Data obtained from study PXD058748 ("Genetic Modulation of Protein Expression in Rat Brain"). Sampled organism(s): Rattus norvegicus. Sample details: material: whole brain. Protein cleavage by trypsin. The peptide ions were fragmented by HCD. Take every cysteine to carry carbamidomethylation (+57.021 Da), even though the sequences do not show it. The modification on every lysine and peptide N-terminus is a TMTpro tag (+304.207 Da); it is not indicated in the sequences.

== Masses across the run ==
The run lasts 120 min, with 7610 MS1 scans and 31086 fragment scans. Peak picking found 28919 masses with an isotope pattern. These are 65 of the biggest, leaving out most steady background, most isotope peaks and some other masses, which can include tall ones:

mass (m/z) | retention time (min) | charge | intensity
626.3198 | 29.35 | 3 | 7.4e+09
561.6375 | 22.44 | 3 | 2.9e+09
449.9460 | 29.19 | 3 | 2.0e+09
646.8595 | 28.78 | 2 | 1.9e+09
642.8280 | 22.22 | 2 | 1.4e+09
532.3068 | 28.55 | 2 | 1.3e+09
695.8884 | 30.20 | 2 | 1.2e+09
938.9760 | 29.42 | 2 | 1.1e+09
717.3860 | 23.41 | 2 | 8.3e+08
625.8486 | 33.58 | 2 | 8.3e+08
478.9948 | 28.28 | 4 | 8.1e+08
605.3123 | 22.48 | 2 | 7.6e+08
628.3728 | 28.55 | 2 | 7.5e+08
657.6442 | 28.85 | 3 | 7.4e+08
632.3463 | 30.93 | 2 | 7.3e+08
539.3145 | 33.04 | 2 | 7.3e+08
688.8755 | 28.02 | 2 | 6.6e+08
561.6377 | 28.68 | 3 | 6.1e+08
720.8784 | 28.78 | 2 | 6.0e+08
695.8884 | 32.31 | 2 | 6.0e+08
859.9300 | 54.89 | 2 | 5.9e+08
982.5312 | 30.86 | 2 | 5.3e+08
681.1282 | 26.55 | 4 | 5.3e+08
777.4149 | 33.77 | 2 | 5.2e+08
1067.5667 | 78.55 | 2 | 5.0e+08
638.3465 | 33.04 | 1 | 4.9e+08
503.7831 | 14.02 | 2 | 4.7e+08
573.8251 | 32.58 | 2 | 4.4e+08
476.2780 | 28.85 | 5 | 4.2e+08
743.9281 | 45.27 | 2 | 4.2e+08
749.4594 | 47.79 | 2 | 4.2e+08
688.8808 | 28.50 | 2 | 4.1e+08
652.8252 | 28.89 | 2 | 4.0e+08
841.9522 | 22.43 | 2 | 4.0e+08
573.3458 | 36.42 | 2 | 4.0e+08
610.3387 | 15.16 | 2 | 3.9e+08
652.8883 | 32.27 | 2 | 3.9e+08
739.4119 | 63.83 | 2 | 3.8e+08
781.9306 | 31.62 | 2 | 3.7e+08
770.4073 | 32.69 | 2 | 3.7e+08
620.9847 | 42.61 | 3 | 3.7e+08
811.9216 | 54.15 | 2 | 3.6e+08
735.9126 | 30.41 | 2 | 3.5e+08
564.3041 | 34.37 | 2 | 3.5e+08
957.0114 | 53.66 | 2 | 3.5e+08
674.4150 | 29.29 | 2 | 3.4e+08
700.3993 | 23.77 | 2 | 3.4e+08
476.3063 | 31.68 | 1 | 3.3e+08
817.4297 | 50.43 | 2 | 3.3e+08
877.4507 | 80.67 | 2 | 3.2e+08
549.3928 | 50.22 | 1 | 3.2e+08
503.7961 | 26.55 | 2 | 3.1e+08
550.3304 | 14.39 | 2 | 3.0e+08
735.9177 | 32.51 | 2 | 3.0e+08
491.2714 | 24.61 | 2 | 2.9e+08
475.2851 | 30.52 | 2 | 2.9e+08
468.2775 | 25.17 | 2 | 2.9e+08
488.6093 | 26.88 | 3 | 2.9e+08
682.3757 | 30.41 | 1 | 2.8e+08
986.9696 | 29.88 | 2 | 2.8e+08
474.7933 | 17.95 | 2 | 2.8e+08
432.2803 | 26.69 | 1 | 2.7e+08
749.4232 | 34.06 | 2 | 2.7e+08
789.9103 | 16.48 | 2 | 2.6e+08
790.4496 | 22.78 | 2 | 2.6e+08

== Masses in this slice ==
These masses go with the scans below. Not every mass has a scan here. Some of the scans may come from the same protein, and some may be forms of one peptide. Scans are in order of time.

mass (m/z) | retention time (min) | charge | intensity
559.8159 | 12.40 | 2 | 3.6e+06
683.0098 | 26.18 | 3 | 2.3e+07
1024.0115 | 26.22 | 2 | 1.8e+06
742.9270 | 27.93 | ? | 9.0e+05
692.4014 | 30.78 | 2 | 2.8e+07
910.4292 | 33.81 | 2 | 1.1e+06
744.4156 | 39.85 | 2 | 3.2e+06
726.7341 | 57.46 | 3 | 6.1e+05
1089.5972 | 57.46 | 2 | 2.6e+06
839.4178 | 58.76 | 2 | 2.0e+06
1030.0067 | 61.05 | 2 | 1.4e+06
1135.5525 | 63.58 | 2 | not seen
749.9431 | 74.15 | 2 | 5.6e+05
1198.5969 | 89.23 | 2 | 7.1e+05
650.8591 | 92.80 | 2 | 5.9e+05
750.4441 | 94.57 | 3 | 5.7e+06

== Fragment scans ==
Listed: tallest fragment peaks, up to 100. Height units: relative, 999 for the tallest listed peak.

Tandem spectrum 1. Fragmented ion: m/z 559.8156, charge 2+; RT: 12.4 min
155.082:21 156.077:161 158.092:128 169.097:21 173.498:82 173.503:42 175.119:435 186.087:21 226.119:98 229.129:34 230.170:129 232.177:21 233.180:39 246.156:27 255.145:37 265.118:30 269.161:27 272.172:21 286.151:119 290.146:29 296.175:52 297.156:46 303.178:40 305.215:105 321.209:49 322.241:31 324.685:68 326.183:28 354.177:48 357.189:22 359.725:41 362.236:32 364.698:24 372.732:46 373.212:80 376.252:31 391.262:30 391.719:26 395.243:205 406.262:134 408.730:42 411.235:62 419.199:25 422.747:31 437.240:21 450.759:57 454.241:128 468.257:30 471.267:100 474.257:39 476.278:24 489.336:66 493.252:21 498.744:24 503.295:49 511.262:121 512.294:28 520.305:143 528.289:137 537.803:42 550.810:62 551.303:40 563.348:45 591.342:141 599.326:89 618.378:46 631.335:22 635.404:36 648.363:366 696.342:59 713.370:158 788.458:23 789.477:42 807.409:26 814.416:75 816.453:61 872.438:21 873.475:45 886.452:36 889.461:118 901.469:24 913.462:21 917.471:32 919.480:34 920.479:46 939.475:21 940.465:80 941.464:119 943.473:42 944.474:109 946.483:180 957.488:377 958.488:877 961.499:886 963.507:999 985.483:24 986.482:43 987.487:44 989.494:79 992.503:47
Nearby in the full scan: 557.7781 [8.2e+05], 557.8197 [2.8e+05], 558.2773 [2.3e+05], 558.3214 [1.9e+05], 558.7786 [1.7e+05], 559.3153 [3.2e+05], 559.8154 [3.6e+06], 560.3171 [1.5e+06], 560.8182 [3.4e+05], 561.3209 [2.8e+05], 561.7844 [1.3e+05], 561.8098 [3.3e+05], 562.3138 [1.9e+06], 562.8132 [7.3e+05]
Marked peaks:
175.119	y1 +R
246.156	y2 +A
303.178	y3 +G
471.267	y5 +PA
528.289	y6 +G
599.326	y7 +A
713.370	y8 +N
357.189	y8²⁺
406.262	b1 +T
520.305	b2 +N
591.342	b3 +A
648.363	b4 +G
816.453	b6 +PA
873.475	b7 +G
158.092	y1-NH3
229.129	y2-NH3
286.151	y3-NH3
454.241	y5-NH3
511.262	y6-NH3
696.342	y8-NH3
631.335	b4-NH3
563.348	a3
788.458	a6
550.810	parent-H2O²⁺
551.303	parent-NH3²⁺
226.119	int. AGP
297.156	int. AGPA
305.215	cleaved tag
Match: TNAGPAGAR - 99%
Protein: Ras-specific guanine nucleotide-releasing factor 2 (Rasgrf2, Q99JE4)

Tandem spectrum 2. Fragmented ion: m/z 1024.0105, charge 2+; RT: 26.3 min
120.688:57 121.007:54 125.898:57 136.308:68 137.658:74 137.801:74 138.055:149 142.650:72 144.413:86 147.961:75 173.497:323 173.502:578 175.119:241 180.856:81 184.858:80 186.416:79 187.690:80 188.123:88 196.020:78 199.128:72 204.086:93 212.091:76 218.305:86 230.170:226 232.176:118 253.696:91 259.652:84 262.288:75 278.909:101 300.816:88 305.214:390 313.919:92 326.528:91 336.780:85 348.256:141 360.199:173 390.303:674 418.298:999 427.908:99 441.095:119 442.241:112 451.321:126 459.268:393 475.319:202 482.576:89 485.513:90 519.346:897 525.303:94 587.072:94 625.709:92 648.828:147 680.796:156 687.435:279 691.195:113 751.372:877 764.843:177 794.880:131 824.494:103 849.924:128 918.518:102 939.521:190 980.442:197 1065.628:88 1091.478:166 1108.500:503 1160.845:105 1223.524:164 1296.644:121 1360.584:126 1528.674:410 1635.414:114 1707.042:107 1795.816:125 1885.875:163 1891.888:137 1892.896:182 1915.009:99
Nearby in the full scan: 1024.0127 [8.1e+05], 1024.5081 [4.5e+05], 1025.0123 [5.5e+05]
Marked peaks:
175.119	y1 +R
360.199	y3 +GQ
459.268	y4 +V
751.372	y6 +YE
980.442	y8 +ND
1108.500	y9 +Q
1223.524	y10 +D
1360.584	y11 +H
680.796	y11²⁺
1528.674	y13 +PA
764.843	y13²⁺
418.298	b1 +I
519.346	b2 +T
687.435	b4 +PA
824.494	b5 +H
939.521	b6 +D
1296.644	b9 +QND
648.828	b9²⁺
794.880	b11²⁺ +YE
442.241	y4-NH3
1091.478	y9-NH3
390.303	a1
305.214	cleaved tag
Match: ITPAHDQNDYEVGQR - 99%
Protein: Valine--tRNA ligase (Vars1, Q04462)

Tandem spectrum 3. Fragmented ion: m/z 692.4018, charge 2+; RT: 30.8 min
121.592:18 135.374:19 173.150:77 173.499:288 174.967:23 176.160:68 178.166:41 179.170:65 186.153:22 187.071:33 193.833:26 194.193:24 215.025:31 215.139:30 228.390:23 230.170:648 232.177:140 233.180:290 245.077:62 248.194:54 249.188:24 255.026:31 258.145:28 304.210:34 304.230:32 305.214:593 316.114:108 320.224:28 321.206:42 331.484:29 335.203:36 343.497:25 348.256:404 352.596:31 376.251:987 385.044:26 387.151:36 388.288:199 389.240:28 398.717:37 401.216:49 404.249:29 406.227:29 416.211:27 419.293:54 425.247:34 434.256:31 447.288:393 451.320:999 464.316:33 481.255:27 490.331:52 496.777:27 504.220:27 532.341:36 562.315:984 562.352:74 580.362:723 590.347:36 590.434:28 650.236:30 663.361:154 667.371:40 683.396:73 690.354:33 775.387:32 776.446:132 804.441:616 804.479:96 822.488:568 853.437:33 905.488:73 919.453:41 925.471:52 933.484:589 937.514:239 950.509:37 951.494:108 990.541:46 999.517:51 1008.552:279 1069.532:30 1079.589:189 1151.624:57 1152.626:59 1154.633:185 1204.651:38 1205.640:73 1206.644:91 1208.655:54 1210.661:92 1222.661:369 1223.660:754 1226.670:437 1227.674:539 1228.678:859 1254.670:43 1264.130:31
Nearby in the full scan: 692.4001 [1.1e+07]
Marked peaks:
451.320	y1 +K
580.362	y2 +E
822.488	y4 +EI
937.514	y5 +D
1008.552	y6 +A
376.251	b1 +A
447.288	b2 +A
562.315	b3 +D
804.441	b5 +EI
933.484	b6 +E
562.352	y2-H2O
804.479	y4-H2O
990.541	y6-H2O
348.256	a1
419.293	a2
776.446	a5
905.488	a6
683.396	parent-H2O²⁺
187.071	int. AD
245.077	int. DE
316.114	int. ADE
305.214	cleaved tag
Match: AADEIEK - 30%
Protein: ubiquitinyl hydrolase 1 (Otulin, B0BMY6), if the peptide is right

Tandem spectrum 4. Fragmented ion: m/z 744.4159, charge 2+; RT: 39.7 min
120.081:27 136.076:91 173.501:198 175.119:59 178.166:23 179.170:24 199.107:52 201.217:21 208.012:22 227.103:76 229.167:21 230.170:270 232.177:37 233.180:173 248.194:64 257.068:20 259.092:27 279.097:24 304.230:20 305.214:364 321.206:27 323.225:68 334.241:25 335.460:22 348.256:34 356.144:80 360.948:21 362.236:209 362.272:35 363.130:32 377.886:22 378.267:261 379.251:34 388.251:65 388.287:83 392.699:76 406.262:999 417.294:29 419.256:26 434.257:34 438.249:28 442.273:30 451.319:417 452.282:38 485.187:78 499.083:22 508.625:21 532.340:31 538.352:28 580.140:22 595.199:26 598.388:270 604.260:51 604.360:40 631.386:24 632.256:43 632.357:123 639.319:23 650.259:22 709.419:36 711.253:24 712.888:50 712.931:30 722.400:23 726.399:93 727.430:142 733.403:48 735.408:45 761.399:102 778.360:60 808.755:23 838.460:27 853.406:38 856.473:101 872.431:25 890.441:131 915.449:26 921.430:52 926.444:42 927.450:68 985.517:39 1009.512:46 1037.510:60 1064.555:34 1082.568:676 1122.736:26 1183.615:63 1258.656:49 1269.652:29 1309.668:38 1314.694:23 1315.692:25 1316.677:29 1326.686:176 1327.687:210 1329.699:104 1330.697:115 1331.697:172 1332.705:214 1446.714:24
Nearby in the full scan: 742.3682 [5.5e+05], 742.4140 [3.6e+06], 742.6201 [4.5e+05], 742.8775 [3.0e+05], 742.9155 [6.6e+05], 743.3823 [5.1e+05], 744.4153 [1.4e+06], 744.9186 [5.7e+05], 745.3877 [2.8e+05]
Marked peaks:
451.319	y1 +K
598.388	y2 +F
727.430	y3 +E
856.473	y4 +E
985.517	y5 +E
1082.568	y6 +P
406.262	b1 +T
632.357	b3 +PE
761.399	b4 +E
890.441	b5 +E
1037.510	b6 +F
709.419	y3-H2O
838.460	y4-H2O
1064.555	y6-H2O
872.431	b5-H2O
378.267	a1
604.360	a3
733.403	a4
1009.512	a6
735.408	parent-H2O²⁺
199.107	int. PE-CO
227.103	int. PE
259.092	int. EE
356.144	int. PEE
485.187	int. PEEE
632.256	int. PEEEF
120.081	F immonium
305.214	cleaved tag
Match: TPEEEFK - 99%
Protein: Collagen type XII alpha 1 chain (Col12a1, A0A0G2KAJ7)

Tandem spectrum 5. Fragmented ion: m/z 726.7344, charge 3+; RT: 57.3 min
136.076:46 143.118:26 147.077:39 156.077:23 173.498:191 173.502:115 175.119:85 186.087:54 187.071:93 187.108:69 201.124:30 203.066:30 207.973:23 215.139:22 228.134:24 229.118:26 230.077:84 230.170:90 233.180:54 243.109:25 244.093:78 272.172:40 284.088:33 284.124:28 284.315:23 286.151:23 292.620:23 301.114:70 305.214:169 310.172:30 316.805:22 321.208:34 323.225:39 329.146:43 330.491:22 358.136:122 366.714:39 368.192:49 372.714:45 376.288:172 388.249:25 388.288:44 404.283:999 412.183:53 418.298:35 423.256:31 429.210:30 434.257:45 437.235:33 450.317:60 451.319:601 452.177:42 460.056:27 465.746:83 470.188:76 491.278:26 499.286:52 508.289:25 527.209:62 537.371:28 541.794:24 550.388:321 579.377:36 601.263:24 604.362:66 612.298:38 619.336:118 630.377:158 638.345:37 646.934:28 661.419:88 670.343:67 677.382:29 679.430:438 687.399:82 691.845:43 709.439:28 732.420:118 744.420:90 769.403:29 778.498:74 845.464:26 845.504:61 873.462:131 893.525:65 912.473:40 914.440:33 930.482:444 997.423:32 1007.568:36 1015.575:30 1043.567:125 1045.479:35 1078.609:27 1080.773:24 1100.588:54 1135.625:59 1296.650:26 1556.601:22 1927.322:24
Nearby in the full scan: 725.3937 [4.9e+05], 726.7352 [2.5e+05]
Marked peaks:
451.319	y1 +K
550.388	y2 +V
679.430	y3 +E
778.498	y4 +V
893.525	y5 +D
1007.568	y6 +N
1078.609	y7 +A
1135.625	y8 +G
404.283	b1 +V
630.377	b3 +PE
687.399	b4 +G
744.420	b5 +G
873.462	b6 +E
930.482	b7 +G
1043.567	b8 +I
1100.588	b9 +G
661.419	y3-H2O
912.473	b7-H2O
376.288	a1
845.464	a6
1015.575	a8
186.087	int. AN
187.071	int. EG
201.124	int. VE-CO
228.134	int. GIG
229.118	int. VE
230.077	int. ND
243.109	int. GAN
244.093	int. EGG
284.124	int. PEG
301.114	int. AND
329.146	int. NDV
358.136	int. GAND
470.188	int. PEGGE
527.209	int. PEGGEG
305.214	cleaved tag
Match: VPEGGEGIGANDVEVK - 99%
Protein: Dystonin (Dst, A0A8I5ZQD4)

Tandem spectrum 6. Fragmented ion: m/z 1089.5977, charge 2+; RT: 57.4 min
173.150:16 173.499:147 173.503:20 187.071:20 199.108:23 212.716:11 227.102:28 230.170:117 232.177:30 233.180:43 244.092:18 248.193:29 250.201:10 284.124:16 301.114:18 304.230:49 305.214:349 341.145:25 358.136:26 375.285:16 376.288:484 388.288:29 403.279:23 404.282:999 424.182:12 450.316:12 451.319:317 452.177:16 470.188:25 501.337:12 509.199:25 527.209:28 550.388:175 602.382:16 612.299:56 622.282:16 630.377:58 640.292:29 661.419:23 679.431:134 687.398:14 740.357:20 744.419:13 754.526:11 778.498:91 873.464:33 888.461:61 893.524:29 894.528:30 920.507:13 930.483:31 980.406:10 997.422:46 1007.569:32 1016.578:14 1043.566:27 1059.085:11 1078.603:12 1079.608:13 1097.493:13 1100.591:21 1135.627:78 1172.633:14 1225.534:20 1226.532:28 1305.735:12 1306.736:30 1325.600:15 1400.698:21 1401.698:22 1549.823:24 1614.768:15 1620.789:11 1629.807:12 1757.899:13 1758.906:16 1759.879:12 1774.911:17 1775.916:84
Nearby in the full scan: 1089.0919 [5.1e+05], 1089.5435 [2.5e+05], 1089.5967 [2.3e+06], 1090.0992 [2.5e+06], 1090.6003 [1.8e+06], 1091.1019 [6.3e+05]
The same neutral mass as scan 5, in a different charge state and at about the same time. The peaks in common include that scan's y1, y2, y3, y4, y5, y6, y7 and y8.
Marked peaks:
451.319	y1 +K
550.388	y2 +V
679.431	y3 +E
778.498	y4 +V
893.524	y5 +D
1007.569	y6 +N
1078.603	y7 +A
1135.627	y8 +G
1305.735	y10 +GI
1774.911	y15
404.282	b1 +V
501.337	b2 +P
630.377	b3 +E
687.398	b4 +G
744.419	b5 +G
873.464	b6 +E
930.483	b7 +G
1043.566	b8 +I
1100.591	b9 +G
1400.698	b12 +AND
661.419	y3-H2O
1757.899	y15-NH3
376.288	a1
602.382	a3
187.071	int. EG
199.108	int. PE-CO
227.102	int. PE
244.092	int. EGG
284.124	int. PEG
301.114	int. AND
341.145	int. PEGG
358.136	int. GAND
470.188	int. PEGGE
527.209	int. PEGGEG
305.214	cleaved tag
894.528	y5 M+1
1079.608	y7 M+1
1401.698	b12 M+1
1758.906	y15-NH3 M+1
Match: VPEGGEGIGANDVEVK - 99%
Protein: Dystonin (Dst, A0A8I5ZQD4)

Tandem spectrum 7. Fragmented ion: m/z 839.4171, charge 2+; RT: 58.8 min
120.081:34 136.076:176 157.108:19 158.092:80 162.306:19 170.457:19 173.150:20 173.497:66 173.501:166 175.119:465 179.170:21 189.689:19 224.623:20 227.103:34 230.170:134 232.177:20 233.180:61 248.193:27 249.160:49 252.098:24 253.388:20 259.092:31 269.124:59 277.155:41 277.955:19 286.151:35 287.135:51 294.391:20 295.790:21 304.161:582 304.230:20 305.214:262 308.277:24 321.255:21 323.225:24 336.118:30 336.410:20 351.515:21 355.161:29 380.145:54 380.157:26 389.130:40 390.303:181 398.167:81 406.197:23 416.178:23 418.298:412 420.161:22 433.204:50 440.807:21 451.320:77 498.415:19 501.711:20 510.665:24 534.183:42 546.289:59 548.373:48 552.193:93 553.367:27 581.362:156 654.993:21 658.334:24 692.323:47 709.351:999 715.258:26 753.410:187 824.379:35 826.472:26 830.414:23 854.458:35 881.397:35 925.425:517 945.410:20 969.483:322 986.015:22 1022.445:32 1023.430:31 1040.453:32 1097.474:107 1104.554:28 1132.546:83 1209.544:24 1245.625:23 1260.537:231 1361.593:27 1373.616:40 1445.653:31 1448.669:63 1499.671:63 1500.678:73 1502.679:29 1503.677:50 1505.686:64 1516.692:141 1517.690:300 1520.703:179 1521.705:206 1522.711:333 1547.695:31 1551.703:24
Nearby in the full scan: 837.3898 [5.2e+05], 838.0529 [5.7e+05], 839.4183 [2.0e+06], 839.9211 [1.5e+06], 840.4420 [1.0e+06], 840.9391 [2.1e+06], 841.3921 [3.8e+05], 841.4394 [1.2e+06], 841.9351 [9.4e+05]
Marked peaks:
175.119	y1 +R
304.161	y2 +E
433.204	y3 +E
546.289	y4 +L
709.351	y5 +Y
824.379	y6 +D
925.425	y7 +T
1040.453	y8 +D
1097.474	y9 +G
1260.537	y10 +Y
418.298	b1 +L
581.362	b2 +Y
753.410	b4 +GD
854.458	b5 +T
969.483	b6 +D
1132.546	b7 +Y
1245.625	b8 +L
157.108	y1-H2O
158.092	y1-NH3
286.151	y2-H2O
287.135	y2-NH3
416.178	y3-NH3
692.323	y5-NH3
1022.445	y8-H2O
1023.430	y8-NH3
390.303	a1
553.367	a2
1104.554	a7
830.414	parent-H2O²⁺
249.160	int. YL-CO
259.092	int. EE
277.155	int. YL
336.118	int. YGD
380.145	int. TDY
389.130	int. GDTD
406.197	int. YLE
136.076	Y immonium
305.214	cleaved tag
Match: LYGDTDYLEER - 99%
Protein: CTP synthase (Ctps1, A0ABK0L143)

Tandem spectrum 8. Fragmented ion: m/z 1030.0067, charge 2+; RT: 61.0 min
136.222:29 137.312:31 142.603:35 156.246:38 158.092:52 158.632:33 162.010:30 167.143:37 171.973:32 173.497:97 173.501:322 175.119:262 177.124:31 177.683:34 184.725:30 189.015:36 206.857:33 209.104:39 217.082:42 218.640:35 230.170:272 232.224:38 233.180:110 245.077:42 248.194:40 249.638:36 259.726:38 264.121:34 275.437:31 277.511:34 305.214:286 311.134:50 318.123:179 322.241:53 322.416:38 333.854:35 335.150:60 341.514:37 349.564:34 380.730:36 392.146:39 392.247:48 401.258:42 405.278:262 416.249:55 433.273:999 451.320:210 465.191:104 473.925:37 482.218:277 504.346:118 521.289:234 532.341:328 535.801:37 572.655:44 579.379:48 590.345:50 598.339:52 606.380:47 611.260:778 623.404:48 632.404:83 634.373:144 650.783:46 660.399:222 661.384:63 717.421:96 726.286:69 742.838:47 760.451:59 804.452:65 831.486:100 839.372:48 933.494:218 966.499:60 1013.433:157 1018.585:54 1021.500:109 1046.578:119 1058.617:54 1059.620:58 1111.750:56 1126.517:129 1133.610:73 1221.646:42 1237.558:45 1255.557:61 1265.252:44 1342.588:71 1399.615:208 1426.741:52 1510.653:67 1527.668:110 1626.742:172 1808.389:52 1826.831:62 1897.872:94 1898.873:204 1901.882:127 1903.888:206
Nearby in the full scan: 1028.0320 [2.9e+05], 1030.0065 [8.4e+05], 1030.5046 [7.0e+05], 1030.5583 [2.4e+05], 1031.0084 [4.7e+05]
Marked peaks:
175.119	y1 +R
335.150	y2 +C
482.218	y3 +F
611.260	y4 +E
726.286	y5 +D
839.372	y6 +I
1013.433	y8 +SS
1126.517	y9 +I
1255.557	y10 +E
1342.588	y11 +S
1399.615	y12 +G
1527.668	y13 +Q
1626.742	y14 +V
433.273	b1 +Q
532.341	b2 +V
660.399	b3 +Q
717.421	b4 +G
804.452	b5 +S
933.494	b6 +E
1046.578	b7 +I
1133.610	b8 +S
158.092	y1-NH3
318.123	y2-NH3
465.191	y3-NH3
1237.558	y10-H2O
1510.653	y13-NH3
405.278	a1
504.346	a2
632.404	a3
1018.585	a7
1021.500	parent-NH3²⁺
217.082	int. SE
245.077	int. DE
392.146	int. DEF
305.214	cleaved tag
Match: QVQGSEISSIDEFCR - 99%
Protein: Vacuolar protein sorting-associated protein 28 homolog (Vps28, B5DEN9)

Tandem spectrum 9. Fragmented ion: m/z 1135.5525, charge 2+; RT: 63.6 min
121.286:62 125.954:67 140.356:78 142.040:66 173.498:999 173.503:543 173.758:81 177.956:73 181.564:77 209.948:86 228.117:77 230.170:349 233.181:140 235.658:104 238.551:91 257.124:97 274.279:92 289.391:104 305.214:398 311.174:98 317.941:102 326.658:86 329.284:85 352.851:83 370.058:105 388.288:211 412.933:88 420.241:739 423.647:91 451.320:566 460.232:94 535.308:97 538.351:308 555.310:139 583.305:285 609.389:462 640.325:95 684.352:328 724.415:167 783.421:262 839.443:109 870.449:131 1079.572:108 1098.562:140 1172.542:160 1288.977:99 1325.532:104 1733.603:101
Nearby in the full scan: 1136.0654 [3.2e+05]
Marked peaks:
451.320	y1 +K
538.351	y2 +S
609.389	y3 +A
724.415	y4 +D
839.443	y5 +D
1172.542	y8 +SDM
420.241	b1 +D
583.305	b2 +Y
684.352	b3 +T
783.421	b4 +V
870.449	b5 +S
1098.562	b7 +LD
555.310	a2
305.214	cleaved tag
Match: DYTVSLDSDMDDASK - 99%
Protein: Calmodulin-regulated spectrin-associated protein 2 (Camsap2, D4AEC2)

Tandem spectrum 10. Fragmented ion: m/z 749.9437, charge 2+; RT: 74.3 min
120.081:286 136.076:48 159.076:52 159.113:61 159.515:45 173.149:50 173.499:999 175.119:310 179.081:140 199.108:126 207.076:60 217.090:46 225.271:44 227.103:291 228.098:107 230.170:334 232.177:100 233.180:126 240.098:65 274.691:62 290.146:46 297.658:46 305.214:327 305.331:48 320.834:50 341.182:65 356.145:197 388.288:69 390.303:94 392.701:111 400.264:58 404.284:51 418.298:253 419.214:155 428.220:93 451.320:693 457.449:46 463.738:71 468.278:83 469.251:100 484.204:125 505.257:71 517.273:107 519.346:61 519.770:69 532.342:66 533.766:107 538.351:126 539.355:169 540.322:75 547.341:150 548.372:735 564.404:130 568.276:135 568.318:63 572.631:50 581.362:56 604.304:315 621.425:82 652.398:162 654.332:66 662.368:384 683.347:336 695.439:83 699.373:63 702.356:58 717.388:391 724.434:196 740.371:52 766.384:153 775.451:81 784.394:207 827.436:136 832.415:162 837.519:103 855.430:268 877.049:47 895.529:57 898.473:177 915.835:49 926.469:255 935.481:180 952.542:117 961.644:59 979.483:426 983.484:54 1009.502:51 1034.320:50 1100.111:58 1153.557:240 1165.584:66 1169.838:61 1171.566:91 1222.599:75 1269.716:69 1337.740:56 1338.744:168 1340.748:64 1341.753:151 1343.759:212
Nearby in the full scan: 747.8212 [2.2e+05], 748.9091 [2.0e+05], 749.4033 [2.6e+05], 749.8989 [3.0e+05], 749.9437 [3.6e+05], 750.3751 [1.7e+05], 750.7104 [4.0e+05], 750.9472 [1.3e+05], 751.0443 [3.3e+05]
Marked peaks:
451.320	y1 +K
564.404	y2 +L
724.434	y3 +C
837.519	y4 +I
952.542	y5 +D
418.298	b1 +L
547.341	b2 +E
662.368	b3 +D
775.451	b4 +I
935.481	b5 +C
390.303	a1
519.346	a2
305.214	cleaved tag
Match: LEDICLK - 98%
Protein: Calmodulin-regulated spectrin-associated protein 2 (Camsap2, D4AEC2)

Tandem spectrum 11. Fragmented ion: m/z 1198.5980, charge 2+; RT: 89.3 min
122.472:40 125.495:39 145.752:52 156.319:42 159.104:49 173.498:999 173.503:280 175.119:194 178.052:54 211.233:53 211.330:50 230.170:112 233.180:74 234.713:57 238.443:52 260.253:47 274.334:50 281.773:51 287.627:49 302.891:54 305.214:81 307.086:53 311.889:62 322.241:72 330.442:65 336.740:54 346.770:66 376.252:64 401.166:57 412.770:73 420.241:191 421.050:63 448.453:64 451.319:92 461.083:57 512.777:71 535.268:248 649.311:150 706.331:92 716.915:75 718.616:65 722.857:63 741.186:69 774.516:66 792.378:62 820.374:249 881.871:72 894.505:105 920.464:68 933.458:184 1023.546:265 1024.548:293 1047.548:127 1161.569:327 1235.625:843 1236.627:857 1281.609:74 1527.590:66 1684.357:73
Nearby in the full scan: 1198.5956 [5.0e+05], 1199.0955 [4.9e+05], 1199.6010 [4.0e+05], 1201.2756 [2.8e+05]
Marked peaks:
175.119	y1 +R
894.505	y8
1023.546	y9 +E
1235.625	y11 +PD
420.241	b1 +D
535.268	b2 +D
649.311	b3 +N
706.331	b4 +G
820.374	b5 +N
933.458	b6 +I
1161.569	b8 +LD
792.378	a5
305.214	cleaved tag
1024.548	y9 M+1
1236.627	y11 M+1
Match: DDNGNILDPDETSTVALFR - 99%
Protein: Dedicator of cytokinesis 5 (Dock5, A0A8I5ZK89)

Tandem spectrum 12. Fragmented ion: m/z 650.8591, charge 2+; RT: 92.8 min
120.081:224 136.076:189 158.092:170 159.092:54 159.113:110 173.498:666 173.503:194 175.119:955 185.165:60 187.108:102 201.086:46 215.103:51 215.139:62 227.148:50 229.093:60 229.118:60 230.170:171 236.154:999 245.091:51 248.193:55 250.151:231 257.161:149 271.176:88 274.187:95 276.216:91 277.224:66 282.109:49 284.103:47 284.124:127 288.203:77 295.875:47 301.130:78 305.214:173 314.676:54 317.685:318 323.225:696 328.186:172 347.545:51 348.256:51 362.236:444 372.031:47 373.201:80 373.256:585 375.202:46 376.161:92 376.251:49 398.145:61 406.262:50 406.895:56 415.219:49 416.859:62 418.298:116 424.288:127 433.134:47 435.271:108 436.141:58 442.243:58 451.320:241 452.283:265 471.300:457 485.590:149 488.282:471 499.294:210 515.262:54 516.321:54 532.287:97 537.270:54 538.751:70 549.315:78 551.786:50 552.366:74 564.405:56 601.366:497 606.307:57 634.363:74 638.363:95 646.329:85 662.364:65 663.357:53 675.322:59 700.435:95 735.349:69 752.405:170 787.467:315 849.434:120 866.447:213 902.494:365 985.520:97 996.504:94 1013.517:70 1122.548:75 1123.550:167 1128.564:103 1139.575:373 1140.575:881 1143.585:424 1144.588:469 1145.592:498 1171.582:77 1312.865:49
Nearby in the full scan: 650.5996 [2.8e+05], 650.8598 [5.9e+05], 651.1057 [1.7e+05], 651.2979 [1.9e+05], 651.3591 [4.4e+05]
Marked peaks:
175.119	y1 +R
288.203	y2 +L
435.271	y3 +F
549.315	y4 +N
663.357	y5 +N
849.434	y6 +W
452.283	b1 +F
638.363	b2 +W
752.405	b3 +N
866.447	b4 +N
1013.517	b5 +F
158.092	y1-NH3
271.176	y2-NH3
532.287	y4-NH3
646.329	y5-NH3
424.288	a1
985.520	a5
120.081	F immonium
159.092	W immonium
305.214	cleaved tag
Match: FWNNFLR - 99%
Protein: NADH dehydrogenase [ubiquinone] 1 beta subcomplex subunit 6 (Ndufb6, A6IIR1)

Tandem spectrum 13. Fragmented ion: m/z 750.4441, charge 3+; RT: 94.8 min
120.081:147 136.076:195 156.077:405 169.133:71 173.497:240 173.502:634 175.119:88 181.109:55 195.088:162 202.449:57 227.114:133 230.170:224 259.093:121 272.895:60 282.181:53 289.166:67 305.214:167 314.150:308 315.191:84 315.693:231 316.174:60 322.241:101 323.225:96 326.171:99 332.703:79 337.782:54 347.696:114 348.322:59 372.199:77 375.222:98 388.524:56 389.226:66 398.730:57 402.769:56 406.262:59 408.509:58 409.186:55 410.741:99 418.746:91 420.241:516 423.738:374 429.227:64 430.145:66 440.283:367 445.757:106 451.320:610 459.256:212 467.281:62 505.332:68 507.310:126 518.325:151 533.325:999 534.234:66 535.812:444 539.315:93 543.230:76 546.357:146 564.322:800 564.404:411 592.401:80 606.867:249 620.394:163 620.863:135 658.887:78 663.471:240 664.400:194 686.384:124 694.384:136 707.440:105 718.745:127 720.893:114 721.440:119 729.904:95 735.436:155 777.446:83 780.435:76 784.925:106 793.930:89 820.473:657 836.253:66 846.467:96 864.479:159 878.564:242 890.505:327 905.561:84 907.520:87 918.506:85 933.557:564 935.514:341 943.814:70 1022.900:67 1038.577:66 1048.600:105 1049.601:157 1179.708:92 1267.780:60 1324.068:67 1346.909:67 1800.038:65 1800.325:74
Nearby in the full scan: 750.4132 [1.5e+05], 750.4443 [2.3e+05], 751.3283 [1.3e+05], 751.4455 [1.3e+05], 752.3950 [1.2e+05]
Marked peaks:
451.320	y1 +K
564.404	y2 +I
663.471	y3 +V
878.564	y5 +SQ
1179.708	y8 +GLM
658.887	y9²⁺ +H
406.262	b1 +T
507.310	b2 +T
620.394	b3 +I
820.473	b5 +EA
933.557	b6 +I
535.812	b7²⁺ +H
564.322	b8²⁺ +G
620.863	b9²⁺ +L
686.384	b10²⁺ +M
729.904	b11²⁺ +S
793.930	b12²⁺ +Q
720.893	b11-H2O²⁺
784.925	b12-H2O²⁺
592.401	a3
905.561	a6
305.214	cleaved tag
Match: TTIEAIHGLMSQVIK - 99%
Protein: COP9 signalosome complex subunit 5 (Cops5, F7EUU4)

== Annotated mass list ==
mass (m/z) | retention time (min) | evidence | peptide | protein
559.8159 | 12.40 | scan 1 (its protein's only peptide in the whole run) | TNAGPAGAR | Rasgrf2 (rests on one peptide)
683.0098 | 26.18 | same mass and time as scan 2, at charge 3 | ITPAHDQNDYEVGQR | Vars1
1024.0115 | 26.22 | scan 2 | ITPAHDQNDYEVGQR | Vars1
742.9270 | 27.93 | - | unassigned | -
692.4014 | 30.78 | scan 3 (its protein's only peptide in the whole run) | AADEIEK (only a guess) | Otulin, if the peptide is right (rests on one peptide)
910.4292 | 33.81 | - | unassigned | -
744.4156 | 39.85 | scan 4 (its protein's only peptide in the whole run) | TPEEEFK | Col12a1 (rests on one peptide)
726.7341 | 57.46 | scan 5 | VPEGGEGIGANDVEVK | Dst
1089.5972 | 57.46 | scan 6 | VPEGGEGIGANDVEVK | Dst
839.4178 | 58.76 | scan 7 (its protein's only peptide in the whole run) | LYGDTDYLEER | Ctps1 (rests on one peptide)
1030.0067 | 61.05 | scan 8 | QVQGSEISSIDEFCR | Vps28
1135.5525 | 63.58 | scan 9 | DYTVSLDSDMDDASK | Camsap2
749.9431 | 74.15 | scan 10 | LEDICLK | Camsap2
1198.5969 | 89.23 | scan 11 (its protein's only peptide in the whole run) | DDNGNILDPDETSTVALFR | Dock5 (rests on one peptide)
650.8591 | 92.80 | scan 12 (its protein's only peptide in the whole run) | FWNNFLR | Ndufb6 (rests on one peptide)
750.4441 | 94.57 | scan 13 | TTIEAIHGLMSQVIK | Cops5

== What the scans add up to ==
- Scans 9 and 10: 2 peptides of Calmodulin-regulated spectrin-associated protein 2 (Camsap2, D4AEC2). These scans cover residues 272-278 and 625-639 of its 1470 residues.